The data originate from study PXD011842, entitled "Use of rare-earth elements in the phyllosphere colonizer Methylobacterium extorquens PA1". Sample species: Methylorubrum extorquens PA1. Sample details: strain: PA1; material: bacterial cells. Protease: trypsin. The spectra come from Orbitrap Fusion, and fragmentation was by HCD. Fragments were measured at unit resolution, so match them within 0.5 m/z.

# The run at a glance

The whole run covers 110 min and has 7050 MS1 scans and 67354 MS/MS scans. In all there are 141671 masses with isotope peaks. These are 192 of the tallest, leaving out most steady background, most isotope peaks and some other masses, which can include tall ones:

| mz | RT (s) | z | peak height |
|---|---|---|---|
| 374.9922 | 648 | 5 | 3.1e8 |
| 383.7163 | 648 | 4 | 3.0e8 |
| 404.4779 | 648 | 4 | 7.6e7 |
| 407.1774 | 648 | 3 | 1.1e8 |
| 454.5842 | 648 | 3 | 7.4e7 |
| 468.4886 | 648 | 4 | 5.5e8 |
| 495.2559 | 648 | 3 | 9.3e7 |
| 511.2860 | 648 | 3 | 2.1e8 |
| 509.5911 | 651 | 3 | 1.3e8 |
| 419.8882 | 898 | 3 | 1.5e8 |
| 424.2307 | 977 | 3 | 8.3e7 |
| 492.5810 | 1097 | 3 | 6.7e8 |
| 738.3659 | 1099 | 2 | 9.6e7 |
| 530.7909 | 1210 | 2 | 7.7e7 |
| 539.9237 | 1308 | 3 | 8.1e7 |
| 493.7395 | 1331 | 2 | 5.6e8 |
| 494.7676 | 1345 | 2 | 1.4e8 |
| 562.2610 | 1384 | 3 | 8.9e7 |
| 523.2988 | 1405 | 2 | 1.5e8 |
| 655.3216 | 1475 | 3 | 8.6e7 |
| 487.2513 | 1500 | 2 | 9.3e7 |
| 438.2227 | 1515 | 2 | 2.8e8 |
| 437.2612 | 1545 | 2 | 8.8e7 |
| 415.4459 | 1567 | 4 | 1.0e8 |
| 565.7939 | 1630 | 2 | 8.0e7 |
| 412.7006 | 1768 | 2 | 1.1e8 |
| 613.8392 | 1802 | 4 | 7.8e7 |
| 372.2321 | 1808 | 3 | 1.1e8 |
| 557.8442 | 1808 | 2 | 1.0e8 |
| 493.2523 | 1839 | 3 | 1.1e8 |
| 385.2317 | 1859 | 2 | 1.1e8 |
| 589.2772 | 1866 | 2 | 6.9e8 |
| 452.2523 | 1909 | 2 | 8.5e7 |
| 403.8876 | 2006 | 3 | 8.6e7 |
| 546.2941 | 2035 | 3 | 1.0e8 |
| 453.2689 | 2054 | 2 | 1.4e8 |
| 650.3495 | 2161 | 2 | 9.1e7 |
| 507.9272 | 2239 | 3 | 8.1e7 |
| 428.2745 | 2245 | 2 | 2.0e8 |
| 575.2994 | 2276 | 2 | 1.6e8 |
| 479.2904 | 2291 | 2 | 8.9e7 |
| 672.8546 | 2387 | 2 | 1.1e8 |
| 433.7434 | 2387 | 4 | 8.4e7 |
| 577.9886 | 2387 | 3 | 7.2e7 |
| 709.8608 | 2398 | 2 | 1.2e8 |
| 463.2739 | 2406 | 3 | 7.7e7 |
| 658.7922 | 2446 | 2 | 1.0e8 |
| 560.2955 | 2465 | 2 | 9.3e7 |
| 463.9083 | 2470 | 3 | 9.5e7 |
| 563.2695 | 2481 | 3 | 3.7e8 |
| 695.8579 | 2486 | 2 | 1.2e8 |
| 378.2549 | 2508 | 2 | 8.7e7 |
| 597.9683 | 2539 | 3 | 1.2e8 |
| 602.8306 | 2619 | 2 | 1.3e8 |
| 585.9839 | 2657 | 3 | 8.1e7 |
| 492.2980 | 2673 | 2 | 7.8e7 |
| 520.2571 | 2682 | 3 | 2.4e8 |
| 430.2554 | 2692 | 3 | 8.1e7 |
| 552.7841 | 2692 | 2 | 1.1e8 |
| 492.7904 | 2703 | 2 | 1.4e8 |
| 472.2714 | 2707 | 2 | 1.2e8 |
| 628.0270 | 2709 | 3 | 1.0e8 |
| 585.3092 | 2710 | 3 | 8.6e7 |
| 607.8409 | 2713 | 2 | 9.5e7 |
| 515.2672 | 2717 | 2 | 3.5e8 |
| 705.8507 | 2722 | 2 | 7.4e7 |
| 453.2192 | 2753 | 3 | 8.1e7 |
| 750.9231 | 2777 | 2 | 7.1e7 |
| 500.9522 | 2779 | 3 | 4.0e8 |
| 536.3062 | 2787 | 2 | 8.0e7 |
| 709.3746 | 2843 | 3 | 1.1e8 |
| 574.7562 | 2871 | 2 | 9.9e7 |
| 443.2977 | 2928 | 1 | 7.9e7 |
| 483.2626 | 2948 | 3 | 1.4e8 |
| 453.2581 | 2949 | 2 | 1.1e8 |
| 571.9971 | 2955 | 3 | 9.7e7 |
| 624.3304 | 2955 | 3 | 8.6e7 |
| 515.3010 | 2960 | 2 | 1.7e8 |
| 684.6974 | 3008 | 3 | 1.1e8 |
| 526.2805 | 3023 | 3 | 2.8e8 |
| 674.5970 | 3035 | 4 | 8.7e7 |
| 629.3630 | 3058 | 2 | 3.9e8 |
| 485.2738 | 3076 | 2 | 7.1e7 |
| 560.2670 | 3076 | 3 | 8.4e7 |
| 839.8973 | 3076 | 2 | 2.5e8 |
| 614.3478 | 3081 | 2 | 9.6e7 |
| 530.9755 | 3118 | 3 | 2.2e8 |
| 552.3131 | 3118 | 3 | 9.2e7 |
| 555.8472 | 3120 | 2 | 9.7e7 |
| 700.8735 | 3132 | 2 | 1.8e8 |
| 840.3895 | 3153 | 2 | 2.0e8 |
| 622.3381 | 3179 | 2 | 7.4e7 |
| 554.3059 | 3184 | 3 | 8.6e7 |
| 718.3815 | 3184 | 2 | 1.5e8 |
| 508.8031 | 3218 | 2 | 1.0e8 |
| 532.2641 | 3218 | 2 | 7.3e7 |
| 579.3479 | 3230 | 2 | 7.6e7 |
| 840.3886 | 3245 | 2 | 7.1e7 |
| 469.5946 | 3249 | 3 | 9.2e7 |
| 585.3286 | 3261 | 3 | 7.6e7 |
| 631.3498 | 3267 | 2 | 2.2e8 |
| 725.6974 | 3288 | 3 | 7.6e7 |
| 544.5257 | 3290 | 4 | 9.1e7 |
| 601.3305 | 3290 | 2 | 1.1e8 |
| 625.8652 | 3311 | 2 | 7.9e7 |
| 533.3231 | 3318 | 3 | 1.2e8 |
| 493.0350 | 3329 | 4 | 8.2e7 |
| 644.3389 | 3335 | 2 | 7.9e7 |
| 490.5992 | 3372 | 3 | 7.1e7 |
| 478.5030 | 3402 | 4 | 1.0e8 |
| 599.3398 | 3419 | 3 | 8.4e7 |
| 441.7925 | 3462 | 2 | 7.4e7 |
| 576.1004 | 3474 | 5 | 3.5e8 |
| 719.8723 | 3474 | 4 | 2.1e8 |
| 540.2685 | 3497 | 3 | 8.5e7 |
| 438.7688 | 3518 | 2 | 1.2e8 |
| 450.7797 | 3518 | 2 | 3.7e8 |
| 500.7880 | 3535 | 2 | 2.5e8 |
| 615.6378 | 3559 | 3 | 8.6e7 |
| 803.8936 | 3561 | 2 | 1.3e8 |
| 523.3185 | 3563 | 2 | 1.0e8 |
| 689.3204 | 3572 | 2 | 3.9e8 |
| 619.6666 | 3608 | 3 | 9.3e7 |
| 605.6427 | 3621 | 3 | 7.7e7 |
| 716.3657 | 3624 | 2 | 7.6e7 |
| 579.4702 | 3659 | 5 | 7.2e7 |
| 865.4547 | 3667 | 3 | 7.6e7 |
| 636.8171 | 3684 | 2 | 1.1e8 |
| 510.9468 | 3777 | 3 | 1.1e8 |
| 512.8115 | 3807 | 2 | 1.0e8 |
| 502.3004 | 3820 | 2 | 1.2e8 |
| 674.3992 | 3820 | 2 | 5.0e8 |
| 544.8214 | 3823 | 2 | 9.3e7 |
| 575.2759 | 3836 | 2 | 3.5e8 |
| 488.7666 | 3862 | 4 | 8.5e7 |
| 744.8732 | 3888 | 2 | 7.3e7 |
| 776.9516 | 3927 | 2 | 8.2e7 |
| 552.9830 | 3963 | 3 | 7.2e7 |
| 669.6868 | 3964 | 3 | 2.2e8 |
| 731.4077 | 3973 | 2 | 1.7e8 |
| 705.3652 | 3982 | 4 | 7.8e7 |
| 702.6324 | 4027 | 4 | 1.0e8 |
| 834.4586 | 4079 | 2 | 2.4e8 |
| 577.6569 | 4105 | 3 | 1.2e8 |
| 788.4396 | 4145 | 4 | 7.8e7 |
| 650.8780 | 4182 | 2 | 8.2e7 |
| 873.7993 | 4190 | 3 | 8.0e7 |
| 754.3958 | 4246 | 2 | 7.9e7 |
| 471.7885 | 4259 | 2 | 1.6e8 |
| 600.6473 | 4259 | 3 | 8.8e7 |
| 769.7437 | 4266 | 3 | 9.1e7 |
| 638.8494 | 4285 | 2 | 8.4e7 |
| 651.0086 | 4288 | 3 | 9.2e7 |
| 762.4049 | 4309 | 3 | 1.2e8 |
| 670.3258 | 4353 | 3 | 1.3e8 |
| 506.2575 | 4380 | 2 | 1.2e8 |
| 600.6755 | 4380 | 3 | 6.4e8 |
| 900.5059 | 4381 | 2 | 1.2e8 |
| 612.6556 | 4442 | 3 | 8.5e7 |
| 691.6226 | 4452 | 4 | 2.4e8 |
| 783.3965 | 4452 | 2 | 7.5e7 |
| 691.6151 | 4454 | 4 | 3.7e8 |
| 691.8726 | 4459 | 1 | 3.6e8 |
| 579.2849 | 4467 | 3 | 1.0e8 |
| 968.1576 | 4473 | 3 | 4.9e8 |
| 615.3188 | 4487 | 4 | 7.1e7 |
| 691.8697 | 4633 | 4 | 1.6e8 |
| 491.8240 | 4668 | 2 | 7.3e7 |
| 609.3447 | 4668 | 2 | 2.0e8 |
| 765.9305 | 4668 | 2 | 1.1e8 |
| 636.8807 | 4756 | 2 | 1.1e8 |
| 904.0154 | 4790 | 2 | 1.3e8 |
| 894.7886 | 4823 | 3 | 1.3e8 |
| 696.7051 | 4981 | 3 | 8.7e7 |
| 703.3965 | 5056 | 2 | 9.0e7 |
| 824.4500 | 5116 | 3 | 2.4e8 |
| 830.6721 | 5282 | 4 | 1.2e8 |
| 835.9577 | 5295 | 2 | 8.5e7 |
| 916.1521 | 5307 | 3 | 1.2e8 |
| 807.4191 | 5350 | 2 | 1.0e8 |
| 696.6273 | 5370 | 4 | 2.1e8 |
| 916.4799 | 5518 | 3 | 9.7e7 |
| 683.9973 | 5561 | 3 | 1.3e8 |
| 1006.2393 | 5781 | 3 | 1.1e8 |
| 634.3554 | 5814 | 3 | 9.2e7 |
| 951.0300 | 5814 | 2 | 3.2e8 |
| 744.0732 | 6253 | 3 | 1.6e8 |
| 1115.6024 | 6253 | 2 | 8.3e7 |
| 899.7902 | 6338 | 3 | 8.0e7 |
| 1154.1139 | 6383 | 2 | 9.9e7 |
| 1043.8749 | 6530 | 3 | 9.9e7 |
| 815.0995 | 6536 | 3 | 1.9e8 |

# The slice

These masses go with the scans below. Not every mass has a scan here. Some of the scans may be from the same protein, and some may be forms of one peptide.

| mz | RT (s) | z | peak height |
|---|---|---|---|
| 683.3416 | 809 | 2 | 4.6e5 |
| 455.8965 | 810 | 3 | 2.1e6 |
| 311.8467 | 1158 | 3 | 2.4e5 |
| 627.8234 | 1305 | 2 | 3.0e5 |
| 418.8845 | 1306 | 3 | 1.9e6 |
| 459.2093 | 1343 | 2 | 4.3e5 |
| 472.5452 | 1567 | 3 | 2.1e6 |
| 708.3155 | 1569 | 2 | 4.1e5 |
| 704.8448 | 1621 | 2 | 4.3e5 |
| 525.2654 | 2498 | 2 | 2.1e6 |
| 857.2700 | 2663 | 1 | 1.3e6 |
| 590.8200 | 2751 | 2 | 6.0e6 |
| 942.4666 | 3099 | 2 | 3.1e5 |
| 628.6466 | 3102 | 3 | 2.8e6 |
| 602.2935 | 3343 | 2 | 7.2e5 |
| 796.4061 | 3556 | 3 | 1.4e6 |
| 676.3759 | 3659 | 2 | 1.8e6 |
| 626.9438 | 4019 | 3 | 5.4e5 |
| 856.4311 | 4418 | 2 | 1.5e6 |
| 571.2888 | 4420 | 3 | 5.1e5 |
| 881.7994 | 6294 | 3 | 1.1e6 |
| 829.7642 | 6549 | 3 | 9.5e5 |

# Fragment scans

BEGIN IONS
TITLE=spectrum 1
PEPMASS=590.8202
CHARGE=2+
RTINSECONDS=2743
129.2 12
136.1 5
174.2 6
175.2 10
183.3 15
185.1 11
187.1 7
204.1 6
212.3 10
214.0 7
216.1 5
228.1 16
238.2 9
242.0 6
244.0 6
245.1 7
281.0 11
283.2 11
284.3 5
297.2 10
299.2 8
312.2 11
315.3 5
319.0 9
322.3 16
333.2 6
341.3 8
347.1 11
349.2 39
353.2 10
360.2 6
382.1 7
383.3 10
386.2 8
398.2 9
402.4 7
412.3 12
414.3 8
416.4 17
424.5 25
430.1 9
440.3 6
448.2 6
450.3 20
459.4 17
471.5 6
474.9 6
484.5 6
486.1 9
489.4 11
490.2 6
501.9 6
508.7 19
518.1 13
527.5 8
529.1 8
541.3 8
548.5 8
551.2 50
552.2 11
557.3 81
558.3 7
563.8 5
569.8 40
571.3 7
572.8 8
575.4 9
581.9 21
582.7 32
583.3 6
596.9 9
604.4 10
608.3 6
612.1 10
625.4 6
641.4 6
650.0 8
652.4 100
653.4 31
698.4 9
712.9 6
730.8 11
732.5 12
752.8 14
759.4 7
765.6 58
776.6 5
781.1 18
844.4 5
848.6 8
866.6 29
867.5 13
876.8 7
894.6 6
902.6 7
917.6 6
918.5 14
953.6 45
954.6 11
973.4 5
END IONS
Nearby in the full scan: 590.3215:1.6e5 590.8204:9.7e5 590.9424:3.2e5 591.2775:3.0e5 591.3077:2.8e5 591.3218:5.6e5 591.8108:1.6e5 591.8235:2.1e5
Peptide: AGVSTITTQFR
Assignment confidence: confident, 99%
Source protein: GTP cyclohydrolase 1 (folE, Q84FV8, Methylorubrum extorquens)
Labelled peaks: 175.2 y1; 322.3 y2; 450.3 y3; 551.2 y4; 652.4 y5; 765.6 y6; 383.3 y6++; 866.6 y7; 953.6 y8; 129.2 b2; 228.1 b3; 315.3 b4; 416.4 b5; 848.6 y7-H2O; 297.2 b4-H2O; 398.2 b5-H2O; 581.9 precursor-H2O++; 582.7 precursor-NH3++; 552.2 y4 isotope; 653.4 y5 isotope; 867.5 y7 isotope; 954.6 y8 isotope

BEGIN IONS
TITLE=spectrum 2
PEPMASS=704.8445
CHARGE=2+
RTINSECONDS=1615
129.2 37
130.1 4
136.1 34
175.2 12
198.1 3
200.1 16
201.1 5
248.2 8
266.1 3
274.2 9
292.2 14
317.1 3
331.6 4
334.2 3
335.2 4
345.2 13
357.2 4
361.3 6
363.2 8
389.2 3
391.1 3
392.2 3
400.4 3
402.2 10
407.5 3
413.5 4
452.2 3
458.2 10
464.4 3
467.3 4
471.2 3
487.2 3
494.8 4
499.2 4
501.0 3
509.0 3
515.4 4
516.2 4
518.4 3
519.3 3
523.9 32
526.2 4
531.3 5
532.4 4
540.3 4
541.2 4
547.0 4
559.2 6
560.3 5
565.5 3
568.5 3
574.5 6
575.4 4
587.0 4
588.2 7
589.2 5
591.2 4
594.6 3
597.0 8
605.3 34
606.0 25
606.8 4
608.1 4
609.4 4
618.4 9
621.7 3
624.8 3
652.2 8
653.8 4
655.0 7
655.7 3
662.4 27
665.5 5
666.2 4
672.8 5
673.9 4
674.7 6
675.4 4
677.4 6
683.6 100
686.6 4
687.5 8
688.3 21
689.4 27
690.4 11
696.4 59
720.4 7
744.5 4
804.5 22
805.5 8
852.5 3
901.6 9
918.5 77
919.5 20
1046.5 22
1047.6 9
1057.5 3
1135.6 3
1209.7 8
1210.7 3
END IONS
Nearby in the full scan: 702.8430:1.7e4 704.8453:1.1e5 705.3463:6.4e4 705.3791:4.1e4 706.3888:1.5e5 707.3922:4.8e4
Peptide: (carb)-GVYKNDASEQVR
Assignment confidence: fairly confident, 90%
Source protein: GTP cyclohydrolase 1 (folE, Q84FV8, Methylorubrum extorquens)
Labelled peaks: 175.2 y1; 274.2 y2; 402.2 y3; 531.3 y4; 618.4 y5; 689.4 y6; 804.5 y7; 918.5 y8; 1046.5 y9; 523.9 y9++; 1209.7 y10; 200.1 b2; 363.2 b3; 605.3 b5; 720.4 b6; 1135.6 b10; 345.2 b3-H2O; 335.2 a3; 136.1 Y immonium; 690.4 y6 isotope; 805.5 y7 isotope; 919.5 y8 isotope; 1047.6 y9 isotope; 1210.7 y10 isotope

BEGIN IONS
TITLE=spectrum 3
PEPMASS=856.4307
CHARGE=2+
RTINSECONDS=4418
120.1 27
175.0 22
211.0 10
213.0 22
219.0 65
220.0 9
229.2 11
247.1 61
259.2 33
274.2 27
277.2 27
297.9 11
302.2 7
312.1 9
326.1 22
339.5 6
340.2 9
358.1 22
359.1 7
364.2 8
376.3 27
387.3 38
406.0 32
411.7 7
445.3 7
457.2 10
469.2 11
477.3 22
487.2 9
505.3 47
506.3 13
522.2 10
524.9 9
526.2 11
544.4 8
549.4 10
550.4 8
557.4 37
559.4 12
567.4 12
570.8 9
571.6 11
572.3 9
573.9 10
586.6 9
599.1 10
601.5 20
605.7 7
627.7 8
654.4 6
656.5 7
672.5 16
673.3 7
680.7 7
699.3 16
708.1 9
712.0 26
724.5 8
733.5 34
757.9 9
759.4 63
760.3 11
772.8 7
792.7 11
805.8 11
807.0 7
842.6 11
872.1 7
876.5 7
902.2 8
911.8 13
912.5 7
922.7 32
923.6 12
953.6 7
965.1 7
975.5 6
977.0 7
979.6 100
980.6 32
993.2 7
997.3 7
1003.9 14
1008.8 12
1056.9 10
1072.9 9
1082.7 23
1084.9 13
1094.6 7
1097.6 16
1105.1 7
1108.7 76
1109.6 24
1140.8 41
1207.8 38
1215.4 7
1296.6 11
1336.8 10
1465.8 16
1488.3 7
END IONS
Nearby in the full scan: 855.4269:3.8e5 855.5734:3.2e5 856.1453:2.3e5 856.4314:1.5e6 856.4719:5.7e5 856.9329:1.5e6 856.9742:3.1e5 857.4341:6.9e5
Peptide: VFEEVEGYSDAVLVR
Assignment confidence: confident, 99%
Source protein: GTP cyclohydrolase 1 (folE, Q84FV8, Methylorubrum extorquens)
Labelled peaks: 175.0 y1; 274.2 y2; 387.3 y3; 557.4 y5; 672.5 y6; 759.4 y7; 922.7 y8; 979.6 y9; 1108.7 y10; 1207.8 y11; 1336.8 y12; 1465.8 y13; 247.1 b2; 376.3 b3; 505.3 b4; 953.6 b8; 654.4 y6-H2O; 724.5 y13-H2O++; 229.2 b2-H2O; 358.1 b3-H2O; 487.2 b4-H2O; 219.0 a2; 477.3 a4; 733.5 b6 or y13++; 120.1 F immonium; 359.1 b3-H2O isotope; 506.3 b4 isotope; 760.3 y7 isotope; 923.6 y8 isotope; 980.6 y9 isotope; 1109.6 y10 isotope

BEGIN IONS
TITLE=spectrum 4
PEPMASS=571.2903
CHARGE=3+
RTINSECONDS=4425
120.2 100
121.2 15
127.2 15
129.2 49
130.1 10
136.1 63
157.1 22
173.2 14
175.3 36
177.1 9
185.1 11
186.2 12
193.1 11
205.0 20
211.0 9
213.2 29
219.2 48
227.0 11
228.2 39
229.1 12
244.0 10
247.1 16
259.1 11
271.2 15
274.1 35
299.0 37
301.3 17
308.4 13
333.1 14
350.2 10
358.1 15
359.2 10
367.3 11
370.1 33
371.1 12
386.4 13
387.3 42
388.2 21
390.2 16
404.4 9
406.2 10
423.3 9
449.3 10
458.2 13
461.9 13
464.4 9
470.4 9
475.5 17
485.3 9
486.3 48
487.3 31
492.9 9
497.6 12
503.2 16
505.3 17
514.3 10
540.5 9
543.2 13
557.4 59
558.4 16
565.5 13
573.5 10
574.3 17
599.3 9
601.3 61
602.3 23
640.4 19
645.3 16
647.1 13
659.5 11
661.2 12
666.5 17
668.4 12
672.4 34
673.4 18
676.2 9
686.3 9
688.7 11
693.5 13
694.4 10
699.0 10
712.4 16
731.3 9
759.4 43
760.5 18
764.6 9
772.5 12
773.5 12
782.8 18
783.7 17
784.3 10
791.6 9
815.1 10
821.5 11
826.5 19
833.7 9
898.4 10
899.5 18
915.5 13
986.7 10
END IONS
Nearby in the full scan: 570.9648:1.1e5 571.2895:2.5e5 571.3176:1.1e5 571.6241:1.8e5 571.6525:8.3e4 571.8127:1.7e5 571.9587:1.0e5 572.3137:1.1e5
The same neutral mass as scan 3, in a different charge state and at about the same time. The peaks in common include that scan's b2, b4, y1, y2, y3, y5, y6 and y7.
Peptide: VFEEVEGYSDAVLVR
Assignment confidence: confident, 99%
Source protein: GTP cyclohydrolase 1 (folE, Q84FV8, Methylorubrum extorquens)
Labelled peaks: 175.3 y1; 274.1 y2; 387.3 y3; 486.3 y4; 557.4 y5; 672.4 y6; 759.4 y7; 461.9 y8++; 247.1 b2; 505.3 b4; 157.1 y1-H2O; 219.2 a2; 120.2 F immonium; 136.1 Y immonium; 558.4 y5 isotope; 673.4 y6 isotope; 760.5 y7 isotope

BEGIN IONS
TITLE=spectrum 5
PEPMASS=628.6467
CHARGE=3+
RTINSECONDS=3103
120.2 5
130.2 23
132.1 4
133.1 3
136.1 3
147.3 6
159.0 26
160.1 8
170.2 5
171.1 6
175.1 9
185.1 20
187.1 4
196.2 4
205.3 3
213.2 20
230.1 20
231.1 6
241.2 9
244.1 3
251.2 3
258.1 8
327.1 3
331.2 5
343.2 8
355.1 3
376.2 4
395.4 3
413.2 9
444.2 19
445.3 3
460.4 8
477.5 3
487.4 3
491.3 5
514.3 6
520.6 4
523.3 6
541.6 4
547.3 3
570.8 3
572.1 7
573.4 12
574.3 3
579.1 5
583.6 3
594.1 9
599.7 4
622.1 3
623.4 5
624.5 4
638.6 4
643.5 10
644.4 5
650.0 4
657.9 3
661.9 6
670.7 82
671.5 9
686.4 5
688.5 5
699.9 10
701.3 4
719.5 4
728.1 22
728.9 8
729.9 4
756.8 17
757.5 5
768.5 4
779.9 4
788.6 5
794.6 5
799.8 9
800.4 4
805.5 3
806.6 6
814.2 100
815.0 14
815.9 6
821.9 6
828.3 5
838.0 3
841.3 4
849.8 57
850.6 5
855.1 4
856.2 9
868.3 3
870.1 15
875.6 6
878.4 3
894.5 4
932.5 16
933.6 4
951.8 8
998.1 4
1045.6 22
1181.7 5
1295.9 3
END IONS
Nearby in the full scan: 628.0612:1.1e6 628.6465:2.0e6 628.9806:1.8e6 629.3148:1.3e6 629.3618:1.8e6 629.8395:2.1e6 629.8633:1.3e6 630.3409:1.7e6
Peptide: WAGDDPTREGLIETPAR
Assignment confidence: confident, 99%
Source protein: GTP cyclohydrolase 1 (folE, Q84FV8, Methylorubrum extorquens)
Labelled peaks: 175.1 y1; 343.2 y3; 444.2 y4; 573.4 y5; 686.4 y6; 670.7 y12++; 728.1 y13++; 814.2 y15++; 849.8 y16++; 258.1 b2; 599.7 b11++; 230.1 a2; 159.0 W immonium; 445.3 y4 isotope; 574.3 y5 isotope

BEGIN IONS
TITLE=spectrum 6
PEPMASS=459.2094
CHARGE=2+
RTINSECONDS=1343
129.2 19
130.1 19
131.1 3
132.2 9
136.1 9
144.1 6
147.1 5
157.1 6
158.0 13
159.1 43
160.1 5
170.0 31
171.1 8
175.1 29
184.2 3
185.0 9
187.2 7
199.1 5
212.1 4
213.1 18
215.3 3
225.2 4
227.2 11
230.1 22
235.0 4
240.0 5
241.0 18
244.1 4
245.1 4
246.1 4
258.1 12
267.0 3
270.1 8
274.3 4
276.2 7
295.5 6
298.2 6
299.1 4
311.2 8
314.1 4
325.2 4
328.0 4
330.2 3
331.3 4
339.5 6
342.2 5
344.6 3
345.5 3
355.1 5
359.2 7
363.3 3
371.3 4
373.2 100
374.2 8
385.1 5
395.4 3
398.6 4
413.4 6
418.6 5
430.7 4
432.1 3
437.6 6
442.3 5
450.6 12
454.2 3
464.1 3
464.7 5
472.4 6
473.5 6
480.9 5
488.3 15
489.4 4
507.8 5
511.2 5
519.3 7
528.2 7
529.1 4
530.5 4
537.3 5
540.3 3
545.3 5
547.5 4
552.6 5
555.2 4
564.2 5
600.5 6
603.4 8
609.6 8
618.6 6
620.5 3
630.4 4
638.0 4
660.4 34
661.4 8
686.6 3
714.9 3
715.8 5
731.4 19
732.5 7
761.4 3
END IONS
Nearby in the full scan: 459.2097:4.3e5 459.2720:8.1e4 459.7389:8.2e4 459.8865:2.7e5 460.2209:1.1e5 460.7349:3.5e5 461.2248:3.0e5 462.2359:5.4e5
Peptide: WAGDDPTR
Assignment confidence: confident, 99%
Source protein: GTP cyclohydrolase 1 (folE, Q84FV8, Methylorubrum extorquens)
Labelled peaks: 175.1 y1; 276.2 y2; 373.2 y3; 488.3 y4; 660.4 y6; 731.4 y7; 258.1 b2; 545.3 b5; 157.1 y1-H2O; 230.1 a2; 374.2 y3 isotope; 489.4 y4 isotope; 661.4 y6 isotope; 732.5 y7 isotope

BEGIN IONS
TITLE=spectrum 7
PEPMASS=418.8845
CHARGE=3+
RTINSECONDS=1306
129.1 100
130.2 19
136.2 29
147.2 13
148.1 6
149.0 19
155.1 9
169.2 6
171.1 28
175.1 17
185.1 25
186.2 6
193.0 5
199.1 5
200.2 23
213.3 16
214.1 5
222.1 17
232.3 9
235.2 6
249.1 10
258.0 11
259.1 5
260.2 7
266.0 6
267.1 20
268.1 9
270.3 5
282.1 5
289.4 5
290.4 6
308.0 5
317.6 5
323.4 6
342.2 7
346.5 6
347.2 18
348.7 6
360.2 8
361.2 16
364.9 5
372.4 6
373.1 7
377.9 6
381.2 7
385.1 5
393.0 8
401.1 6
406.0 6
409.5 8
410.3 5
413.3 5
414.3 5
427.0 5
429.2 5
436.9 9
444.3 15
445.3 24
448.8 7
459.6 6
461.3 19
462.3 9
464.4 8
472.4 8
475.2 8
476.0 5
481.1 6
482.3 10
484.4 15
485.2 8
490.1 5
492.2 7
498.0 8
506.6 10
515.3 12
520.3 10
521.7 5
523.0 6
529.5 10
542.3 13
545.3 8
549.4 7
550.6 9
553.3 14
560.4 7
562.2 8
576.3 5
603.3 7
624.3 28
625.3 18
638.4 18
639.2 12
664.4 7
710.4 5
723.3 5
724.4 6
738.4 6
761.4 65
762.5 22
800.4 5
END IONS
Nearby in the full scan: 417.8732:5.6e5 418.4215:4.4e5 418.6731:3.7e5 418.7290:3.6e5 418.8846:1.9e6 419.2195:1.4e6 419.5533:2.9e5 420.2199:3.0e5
Peptide: MYAKPDSTTLK
Assignment confidence: confident, 99%
Source protein: GTP cyclohydrolase 1 (folE, Q84FV8, Methylorubrum extorquens)
Labelled peaks: 147.2 y1; 260.2 y2; 361.2 y3; 549.4 y5; 664.4 y6; 761.4 y7; 562.2 y10++; 129.1 y1-H2O; 444.3 y4-H2O; 445.3 y8++ or y4-NH3; 136.2 Y immonium; 762.5 y7 isotope

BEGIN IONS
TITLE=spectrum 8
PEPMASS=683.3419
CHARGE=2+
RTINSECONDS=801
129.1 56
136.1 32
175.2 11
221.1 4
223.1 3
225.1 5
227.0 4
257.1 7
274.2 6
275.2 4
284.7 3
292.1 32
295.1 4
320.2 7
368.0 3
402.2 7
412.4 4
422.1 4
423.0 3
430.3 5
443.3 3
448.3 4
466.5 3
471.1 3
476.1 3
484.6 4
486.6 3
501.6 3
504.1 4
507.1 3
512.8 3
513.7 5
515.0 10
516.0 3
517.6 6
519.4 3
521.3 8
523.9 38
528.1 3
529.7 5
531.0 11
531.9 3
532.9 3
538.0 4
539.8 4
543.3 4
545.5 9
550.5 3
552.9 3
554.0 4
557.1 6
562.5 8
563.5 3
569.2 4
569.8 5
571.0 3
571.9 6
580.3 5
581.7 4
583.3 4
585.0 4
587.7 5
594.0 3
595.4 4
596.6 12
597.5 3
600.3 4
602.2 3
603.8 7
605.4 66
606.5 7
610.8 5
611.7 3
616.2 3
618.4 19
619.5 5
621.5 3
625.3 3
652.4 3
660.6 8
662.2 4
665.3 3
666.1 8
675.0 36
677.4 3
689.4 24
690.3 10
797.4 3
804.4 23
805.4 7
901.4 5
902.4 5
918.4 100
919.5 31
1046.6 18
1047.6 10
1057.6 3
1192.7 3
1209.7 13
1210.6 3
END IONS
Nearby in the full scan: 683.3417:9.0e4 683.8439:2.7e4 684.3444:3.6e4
Against scan 2, this peptide measures about 43.01 Da lighter. Shared peaks include scan 2's y2, y5, y6, y7, y8, y9, y9++ and y10. Moved by the same mass: that scan's b3 to 320.2, b5 to 562.5, b6 to 677.4.
Peptide: GVYKNDASEQVR
Assignment confidence: confident, 99%
Source protein: GTP cyclohydrolase 1 (folE, Q84FV8, Methylorubrum extorquens)
Labelled peaks: 175.2 y1; 274.2 y2; 618.4 y5; 689.4 y6; 804.4 y7; 918.4 y8; 1046.6 y9; 523.9 y9++; 1209.7 y10; 605.4 y10++; 320.2 b3; 448.3 b4; 562.5 b5; 677.4 b6; 515.0 y9-H2O++; 430.3 b4-H2O; 545.5 b5-NH3; 129.1 a2; 292.1 a3; 596.6 b11++ or y10-H2O++; 136.1 Y immonium; 563.5 b5 isotope; 619.5 y5 isotope; 690.3 y6 isotope; 805.4 y7 isotope; 919.5 y8 isotope; 1047.6 y9 isotope; 1210.6 y10 isotope

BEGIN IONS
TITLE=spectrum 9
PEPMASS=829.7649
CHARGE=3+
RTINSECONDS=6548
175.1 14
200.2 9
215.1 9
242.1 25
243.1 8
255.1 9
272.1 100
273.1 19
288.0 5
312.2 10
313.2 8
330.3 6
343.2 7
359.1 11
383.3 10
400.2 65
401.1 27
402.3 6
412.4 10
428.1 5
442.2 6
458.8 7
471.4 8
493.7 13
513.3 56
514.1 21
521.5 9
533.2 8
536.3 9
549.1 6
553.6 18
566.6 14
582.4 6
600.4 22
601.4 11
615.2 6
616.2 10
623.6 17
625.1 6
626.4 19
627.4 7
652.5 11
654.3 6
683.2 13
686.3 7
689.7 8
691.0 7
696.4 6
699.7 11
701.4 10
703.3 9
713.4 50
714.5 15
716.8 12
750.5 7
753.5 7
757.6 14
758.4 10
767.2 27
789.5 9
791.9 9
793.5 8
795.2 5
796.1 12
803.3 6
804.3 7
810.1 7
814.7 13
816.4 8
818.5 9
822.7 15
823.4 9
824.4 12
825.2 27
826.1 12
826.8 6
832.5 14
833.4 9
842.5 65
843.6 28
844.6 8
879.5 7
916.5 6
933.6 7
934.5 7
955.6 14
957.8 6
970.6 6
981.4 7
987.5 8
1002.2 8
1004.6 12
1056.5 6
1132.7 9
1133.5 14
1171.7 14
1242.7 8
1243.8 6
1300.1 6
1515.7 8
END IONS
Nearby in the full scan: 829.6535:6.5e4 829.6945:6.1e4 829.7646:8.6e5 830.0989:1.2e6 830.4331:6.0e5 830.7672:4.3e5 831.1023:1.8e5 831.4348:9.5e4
Peptide: LQTQETMTAQIADTIESILQPR
Assignment confidence: confident, 99%
Source protein: GTP cyclohydrolase 1 (folE, Q84FV8, Methylorubrum extorquens)
Labelled peaks: 175.1 y1; 272.1 y2; 400.2 y3; 513.3 y4; 626.4 y5; 713.4 y6; 842.5 y7; 955.6 y8; 1056.5 y9; 1171.7 y10; 1242.7 y11; 242.1 b2; 343.2 b3; 600.4 b5; 701.4 b6; 832.5 b7; 1132.7 b10; 623.6 b11++; 716.8 b13++; 767.2 b14++; 823.4 b15++; 696.4 y6-NH3; 916.5 b8-NH3; 987.5 b9-NH3; 1515.7 b14-NH3; 601.4 b5 isotope; 627.4 y5 isotope; 714.5 y6 isotope; 833.4 b7 isotope; 843.6 y7 isotope; 1243.8 y11 isotope

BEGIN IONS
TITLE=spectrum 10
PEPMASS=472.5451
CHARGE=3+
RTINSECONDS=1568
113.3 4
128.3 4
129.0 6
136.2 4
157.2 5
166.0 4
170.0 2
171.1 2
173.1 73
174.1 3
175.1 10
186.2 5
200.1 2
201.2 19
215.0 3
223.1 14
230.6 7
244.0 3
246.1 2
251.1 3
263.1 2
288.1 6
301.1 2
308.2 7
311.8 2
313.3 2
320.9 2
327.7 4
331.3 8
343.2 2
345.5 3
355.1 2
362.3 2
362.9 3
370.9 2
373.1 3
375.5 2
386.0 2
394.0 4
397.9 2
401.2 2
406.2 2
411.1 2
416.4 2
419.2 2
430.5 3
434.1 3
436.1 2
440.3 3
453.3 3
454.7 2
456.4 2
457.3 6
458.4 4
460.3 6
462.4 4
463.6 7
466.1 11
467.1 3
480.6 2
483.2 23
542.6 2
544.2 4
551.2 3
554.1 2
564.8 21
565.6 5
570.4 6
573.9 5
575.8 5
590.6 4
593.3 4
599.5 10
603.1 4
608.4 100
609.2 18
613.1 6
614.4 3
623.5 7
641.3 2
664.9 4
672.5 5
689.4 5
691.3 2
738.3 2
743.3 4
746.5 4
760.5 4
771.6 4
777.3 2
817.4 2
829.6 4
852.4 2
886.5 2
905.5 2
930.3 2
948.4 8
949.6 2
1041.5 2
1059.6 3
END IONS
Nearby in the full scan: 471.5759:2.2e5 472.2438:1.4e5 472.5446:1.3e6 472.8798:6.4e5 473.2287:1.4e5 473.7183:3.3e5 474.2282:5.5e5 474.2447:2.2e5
Peptide: SLSYGMSDDERR
Assignment confidence: confident, 99%
Source protein: GTP cyclohydrolase 1 (folE, Q84FV8, Methylorubrum extorquens)
Labelled peaks: 175.1 y1; 331.3 y2; 460.3 y3; 483.2 y8++; 564.8 y9++; 608.4 y10++; 201.2 b2; 313.3 y2-H2O; 599.5 y10-H2O++; 173.1 a2; 136.2 Y immonium

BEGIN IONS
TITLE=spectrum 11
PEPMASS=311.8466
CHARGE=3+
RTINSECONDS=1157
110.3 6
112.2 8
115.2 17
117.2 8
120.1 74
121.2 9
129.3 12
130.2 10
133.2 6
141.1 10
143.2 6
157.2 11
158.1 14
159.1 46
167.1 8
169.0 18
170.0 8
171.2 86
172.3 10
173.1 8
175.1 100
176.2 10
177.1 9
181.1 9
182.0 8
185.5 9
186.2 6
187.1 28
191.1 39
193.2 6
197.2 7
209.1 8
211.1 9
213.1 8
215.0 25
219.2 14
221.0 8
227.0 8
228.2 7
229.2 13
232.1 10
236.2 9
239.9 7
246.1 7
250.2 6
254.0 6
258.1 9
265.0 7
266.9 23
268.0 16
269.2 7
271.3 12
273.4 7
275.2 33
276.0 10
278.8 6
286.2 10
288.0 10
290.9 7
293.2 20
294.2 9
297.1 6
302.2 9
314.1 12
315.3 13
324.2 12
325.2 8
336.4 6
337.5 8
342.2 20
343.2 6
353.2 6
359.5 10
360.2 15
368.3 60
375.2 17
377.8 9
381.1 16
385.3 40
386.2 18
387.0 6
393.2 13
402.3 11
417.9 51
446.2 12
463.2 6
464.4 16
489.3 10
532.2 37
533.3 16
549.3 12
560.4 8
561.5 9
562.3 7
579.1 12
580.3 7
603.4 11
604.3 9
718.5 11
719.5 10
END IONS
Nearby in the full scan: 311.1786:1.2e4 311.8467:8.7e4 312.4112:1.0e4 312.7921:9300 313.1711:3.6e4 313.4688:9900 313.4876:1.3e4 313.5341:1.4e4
Peptide: VVDAFARR
Assignment confidence: confident, 99%
Source protein: GTP cyclohydrolase 1 (folE, Q84FV8, Methylorubrum extorquens)
Labelled peaks: 175.1 y1; 402.3 y3; 549.3 y4; 275.2 y4++; 368.3 y6++; 417.9 y7++; 385.3 b4; 532.2 b5; 171.2 a2; 286.2 a3; 120.1 F immonium; 533.3 b5 isotope

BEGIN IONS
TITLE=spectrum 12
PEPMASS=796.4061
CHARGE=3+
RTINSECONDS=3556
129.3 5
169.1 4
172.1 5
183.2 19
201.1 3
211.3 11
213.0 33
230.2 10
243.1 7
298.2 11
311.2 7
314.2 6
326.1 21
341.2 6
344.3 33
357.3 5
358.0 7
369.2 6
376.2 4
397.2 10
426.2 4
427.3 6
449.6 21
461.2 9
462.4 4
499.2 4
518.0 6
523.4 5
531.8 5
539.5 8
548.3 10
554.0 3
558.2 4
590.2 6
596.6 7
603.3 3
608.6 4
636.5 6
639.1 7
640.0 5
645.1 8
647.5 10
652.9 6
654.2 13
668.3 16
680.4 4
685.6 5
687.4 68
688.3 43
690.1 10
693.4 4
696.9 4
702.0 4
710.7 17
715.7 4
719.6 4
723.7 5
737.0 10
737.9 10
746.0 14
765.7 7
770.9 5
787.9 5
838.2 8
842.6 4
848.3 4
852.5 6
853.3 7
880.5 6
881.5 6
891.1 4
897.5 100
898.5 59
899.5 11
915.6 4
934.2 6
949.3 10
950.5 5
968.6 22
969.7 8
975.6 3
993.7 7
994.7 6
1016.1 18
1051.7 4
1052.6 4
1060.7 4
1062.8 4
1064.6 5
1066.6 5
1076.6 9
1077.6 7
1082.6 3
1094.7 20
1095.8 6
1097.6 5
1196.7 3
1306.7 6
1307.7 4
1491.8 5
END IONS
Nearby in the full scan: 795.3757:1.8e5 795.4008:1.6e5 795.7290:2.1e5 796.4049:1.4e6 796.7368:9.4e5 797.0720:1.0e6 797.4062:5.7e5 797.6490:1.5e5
Peptide: GANDPGRPDITPDIAPLPESAQR
Assignment confidence: confident, 99%
Source protein: GTP cyclohydrolase 1 (folE, Q84FV8, Methylorubrum extorquens)
Labelled peaks: 461.2 y4; 687.4 y6; 344.3 y6++; 897.5 y8; 449.6 y8++; 968.6 y9; 1196.7 y11; 647.5 y12++; 243.1 b3; 668.3 b7; 1094.7 b11; 1306.7 b13; 654.2 b13++; 710.7 b14++; 341.2 b4-NH3; 975.6 b10-H2O; 1076.6 b11-H2O; 737.0 b15-H2O++; 898.5 y8 isotope; 969.7 y9 isotope; 1077.6 b11-H2O isotope; 1095.8 b11 isotope; 1307.7 b13 isotope

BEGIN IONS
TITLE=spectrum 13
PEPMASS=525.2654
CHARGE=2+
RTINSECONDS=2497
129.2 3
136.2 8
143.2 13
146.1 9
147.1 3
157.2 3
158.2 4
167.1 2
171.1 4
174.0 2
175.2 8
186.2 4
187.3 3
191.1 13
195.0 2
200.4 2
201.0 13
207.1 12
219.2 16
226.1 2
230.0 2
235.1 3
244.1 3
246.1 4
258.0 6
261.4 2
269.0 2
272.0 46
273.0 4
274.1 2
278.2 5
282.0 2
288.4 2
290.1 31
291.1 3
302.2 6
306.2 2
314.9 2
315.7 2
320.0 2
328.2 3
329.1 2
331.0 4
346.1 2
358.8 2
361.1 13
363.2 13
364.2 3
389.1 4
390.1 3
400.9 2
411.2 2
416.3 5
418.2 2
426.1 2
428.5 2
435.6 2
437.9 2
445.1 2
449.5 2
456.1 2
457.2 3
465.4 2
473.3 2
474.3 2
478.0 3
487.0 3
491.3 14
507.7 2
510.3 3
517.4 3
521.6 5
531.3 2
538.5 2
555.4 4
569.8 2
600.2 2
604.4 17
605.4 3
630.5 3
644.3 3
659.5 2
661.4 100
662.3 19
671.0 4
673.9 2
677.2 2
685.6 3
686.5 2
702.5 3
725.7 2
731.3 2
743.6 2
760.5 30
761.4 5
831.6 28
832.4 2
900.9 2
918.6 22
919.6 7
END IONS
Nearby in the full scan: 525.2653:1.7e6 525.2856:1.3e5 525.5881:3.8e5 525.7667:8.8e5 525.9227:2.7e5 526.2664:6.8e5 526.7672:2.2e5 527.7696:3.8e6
Peptide: MSAVGLQGMR
Assignment confidence: confident, 99%
Source protein: GTP cyclohydrolase 1 (folE, Q84FV8, Methylorubrum extorquens)
Labelled peaks: 175.2 y1; 363.2 y3; 491.3 y4; 604.4 y5; 661.4 y6; 760.5 y7; 831.6 y8; 918.6 y9; 219.2 b2; 290.1 b3; 157.2 y1-H2O; 158.2 y1-NH3; 474.3 y4-NH3; 201.0 b2-H2O; 272.0 b3-H2O; 191.1 a2; 361.1 a4; 418.2 a5; 364.2 y3 isotope; 605.4 y5 isotope; 662.3 y6 isotope; 761.4 y7 isotope; 832.4 y8 isotope; 919.6 y9 isotope

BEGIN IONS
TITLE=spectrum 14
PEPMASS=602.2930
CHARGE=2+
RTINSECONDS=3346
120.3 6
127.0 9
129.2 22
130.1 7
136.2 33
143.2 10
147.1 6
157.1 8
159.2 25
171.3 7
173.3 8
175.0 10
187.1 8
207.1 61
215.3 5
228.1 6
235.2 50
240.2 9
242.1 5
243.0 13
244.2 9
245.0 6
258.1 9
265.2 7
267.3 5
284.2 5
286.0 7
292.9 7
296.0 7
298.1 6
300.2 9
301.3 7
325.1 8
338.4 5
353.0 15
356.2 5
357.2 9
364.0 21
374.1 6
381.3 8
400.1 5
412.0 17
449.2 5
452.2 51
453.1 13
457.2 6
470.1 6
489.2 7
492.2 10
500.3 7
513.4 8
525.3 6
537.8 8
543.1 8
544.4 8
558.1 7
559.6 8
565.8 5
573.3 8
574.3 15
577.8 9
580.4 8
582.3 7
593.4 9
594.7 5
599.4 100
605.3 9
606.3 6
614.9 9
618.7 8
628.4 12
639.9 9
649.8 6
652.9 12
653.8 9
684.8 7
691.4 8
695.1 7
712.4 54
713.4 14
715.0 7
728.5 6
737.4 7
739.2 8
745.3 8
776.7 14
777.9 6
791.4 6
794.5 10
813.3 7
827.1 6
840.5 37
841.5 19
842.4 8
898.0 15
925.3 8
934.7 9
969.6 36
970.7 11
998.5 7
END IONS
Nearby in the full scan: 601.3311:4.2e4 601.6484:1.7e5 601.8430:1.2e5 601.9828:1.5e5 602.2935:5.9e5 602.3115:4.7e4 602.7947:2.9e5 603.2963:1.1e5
Peptide: AYEQIFGGYR
Assignment confidence: confident, 99%
Source protein: GTP cyclohydrolase 1 (folE, Q84FV8, Methylorubrum extorquens)
Labelled peaks: 175.0 y1; 338.4 y2; 452.2 y4; 599.4 y5; 300.2 y5++; 712.4 y6; 840.5 y7; 969.6 y8; 235.2 b2; 492.2 b4; 605.3 b5; 582.3 y5-NH3; 791.4 b7-H2O; 207.1 a2; 593.4 precursor-H2O++; 120.3 F immonium; 136.2 Y immonium; 453.1 y4 isotope; 713.4 y6 isotope; 841.5 y7 isotope; 970.7 y8 isotope

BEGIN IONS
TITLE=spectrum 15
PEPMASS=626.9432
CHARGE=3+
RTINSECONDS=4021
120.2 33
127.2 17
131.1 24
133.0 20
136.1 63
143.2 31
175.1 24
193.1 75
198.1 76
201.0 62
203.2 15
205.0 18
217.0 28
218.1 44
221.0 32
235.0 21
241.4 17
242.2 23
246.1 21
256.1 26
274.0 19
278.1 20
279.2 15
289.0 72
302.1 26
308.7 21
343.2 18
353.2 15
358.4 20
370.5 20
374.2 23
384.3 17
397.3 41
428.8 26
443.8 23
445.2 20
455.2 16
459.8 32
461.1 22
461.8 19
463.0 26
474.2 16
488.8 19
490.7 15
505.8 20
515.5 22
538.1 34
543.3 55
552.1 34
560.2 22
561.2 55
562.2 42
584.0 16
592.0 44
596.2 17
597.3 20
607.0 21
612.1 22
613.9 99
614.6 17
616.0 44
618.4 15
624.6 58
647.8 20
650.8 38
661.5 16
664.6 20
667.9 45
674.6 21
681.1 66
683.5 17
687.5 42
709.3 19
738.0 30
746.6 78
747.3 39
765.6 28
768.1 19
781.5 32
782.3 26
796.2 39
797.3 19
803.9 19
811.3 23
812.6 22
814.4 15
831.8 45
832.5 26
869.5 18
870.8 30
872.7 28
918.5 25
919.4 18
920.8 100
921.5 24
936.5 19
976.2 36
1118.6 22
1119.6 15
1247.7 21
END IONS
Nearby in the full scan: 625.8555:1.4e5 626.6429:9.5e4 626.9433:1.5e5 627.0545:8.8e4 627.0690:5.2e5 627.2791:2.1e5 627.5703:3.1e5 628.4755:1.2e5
Peptide: GC(cam)AVMIEAEHLC(cam)MAMR
Assignment confidence: confident, 99%
Source protein: GTP cyclohydrolase 1 (folE, Q84FV8, Methylorubrum extorquens)
Labelled peaks: 175.1 y1; 781.5 y6; 918.5 y7; 459.8 y7++; 1118.6 y9; 560.2 y9++; 1247.7 y10; 624.6 y10++; 681.1 y11++; 746.6 y12++; 796.2 y13++; 831.8 y14++; 218.1 b2; 289.0 b3; 919.4 y7 isotope; 1119.6 y9 isotope

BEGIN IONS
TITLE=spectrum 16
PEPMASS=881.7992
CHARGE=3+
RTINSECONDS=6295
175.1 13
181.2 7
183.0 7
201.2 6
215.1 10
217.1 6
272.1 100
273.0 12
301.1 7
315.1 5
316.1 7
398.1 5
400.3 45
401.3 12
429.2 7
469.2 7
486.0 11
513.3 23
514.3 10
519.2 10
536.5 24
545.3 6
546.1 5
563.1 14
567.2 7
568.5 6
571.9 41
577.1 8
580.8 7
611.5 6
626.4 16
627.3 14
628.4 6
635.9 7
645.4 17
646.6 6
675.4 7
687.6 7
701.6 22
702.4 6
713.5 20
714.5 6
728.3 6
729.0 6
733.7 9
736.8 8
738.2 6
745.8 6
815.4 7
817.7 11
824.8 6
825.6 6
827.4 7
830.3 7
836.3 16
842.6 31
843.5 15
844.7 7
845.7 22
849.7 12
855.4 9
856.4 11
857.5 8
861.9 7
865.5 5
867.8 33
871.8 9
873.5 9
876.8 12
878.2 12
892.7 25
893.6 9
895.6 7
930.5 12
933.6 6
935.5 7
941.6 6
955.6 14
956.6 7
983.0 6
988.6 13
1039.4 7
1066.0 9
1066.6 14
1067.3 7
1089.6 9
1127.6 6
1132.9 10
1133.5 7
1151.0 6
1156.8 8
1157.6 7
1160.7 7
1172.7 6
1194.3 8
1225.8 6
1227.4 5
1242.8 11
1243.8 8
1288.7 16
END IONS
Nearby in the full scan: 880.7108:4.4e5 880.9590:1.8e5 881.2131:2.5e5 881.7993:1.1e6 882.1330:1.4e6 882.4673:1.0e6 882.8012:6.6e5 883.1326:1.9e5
Against scan 9, this peptide measures about 156.10 Da heavier. Shared peaks include that scan's y2, y3, y4, y5, y6, y7, y8 and y11. Shifted by that mass, divided by the ion's charge: that scan's b7 to 988.6 (b8 here), b10 to 1288.7 (b11 here), b11++ to 701.6 (b12++ here).
Peptide: RLQTQETMTAQIADTIESILQPR
Assignment confidence: confident, 99%
Source protein: GTP cyclohydrolase 1 (folE, Q84FV8, Methylorubrum extorquens)
Labelled peaks: 175.1 y1; 272.1 y2; 400.3 y3; 513.3 y4; 626.4 y5; 713.5 y6; 842.6 y7; 955.6 y8; 1242.8 y11; 988.6 b8; 1089.6 b9; 545.3 b9++; 1160.7 b10; 580.8 b10++; 1288.7 b11; 701.6 b12++; 736.8 b13++; 1066.0 b19++; 571.9 b10-H2O++; 892.7 b16-H2O++; 401.3 y3 isotope; 514.3 y4 isotope; 714.5 y6 isotope; 843.5 y7 isotope; 956.6 y8 isotope; 1243.8 y11 isotope

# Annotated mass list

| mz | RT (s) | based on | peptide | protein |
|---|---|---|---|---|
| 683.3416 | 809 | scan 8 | GVYKNDASEQVR | folE |
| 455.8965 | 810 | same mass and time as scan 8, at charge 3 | GVYKNDASEQVR | folE |
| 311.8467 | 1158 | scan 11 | VVDAFARR | folE |
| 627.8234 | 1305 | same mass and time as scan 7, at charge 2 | MYAKPDSTTLK | folE |
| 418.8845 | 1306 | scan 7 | MYAKPDSTTLK | folE |
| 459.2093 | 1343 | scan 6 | WAGDDPTR | folE |
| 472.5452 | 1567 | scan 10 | SLSYGMSDDERR | folE |
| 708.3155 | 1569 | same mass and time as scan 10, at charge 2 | SLSYGMSDDERR | folE |
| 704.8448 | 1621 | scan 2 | (carb)-GVYKNDASEQVR | folE |
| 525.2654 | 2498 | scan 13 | MSAVGLQGMR | folE |
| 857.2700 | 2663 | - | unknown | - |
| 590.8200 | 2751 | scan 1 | AGVSTITTQFR | folE |
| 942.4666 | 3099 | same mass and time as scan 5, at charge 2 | WAGDDPTREGLIETPAR | folE |
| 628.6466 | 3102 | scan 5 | WAGDDPTREGLIETPAR | folE |
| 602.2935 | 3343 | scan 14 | AYEQIFGGYR | folE |
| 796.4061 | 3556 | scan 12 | GANDPGRPDITPDIAPLPESAQR | folE |
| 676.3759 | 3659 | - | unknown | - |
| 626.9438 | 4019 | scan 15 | GC(cam)AVMIEAEHLC(cam)MAMR | folE |
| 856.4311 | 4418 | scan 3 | VFEEVEGYSDAVLVR | folE |
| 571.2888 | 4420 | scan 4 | VFEEVEGYSDAVLVR | folE |
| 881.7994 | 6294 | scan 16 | RLQTQETMTAQIADTIESILQPR | folE |
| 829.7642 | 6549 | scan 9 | LQTQETMTAQIADTIESILQPR | folE |

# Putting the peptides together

- Scans 1, 2, 3, 4, 5, 6, 7, 8, 9, 10, 11, 12, 13, 14, 15 and 16: 14 peptides of GTP cyclohydrolase 1 (folE, Q84FV8, Methylorubrum extorquens). These scans cover residues 1-11, 27-71, 96-112, 116-125, 135-149, 187-232 and 237-259 of its 269 residues.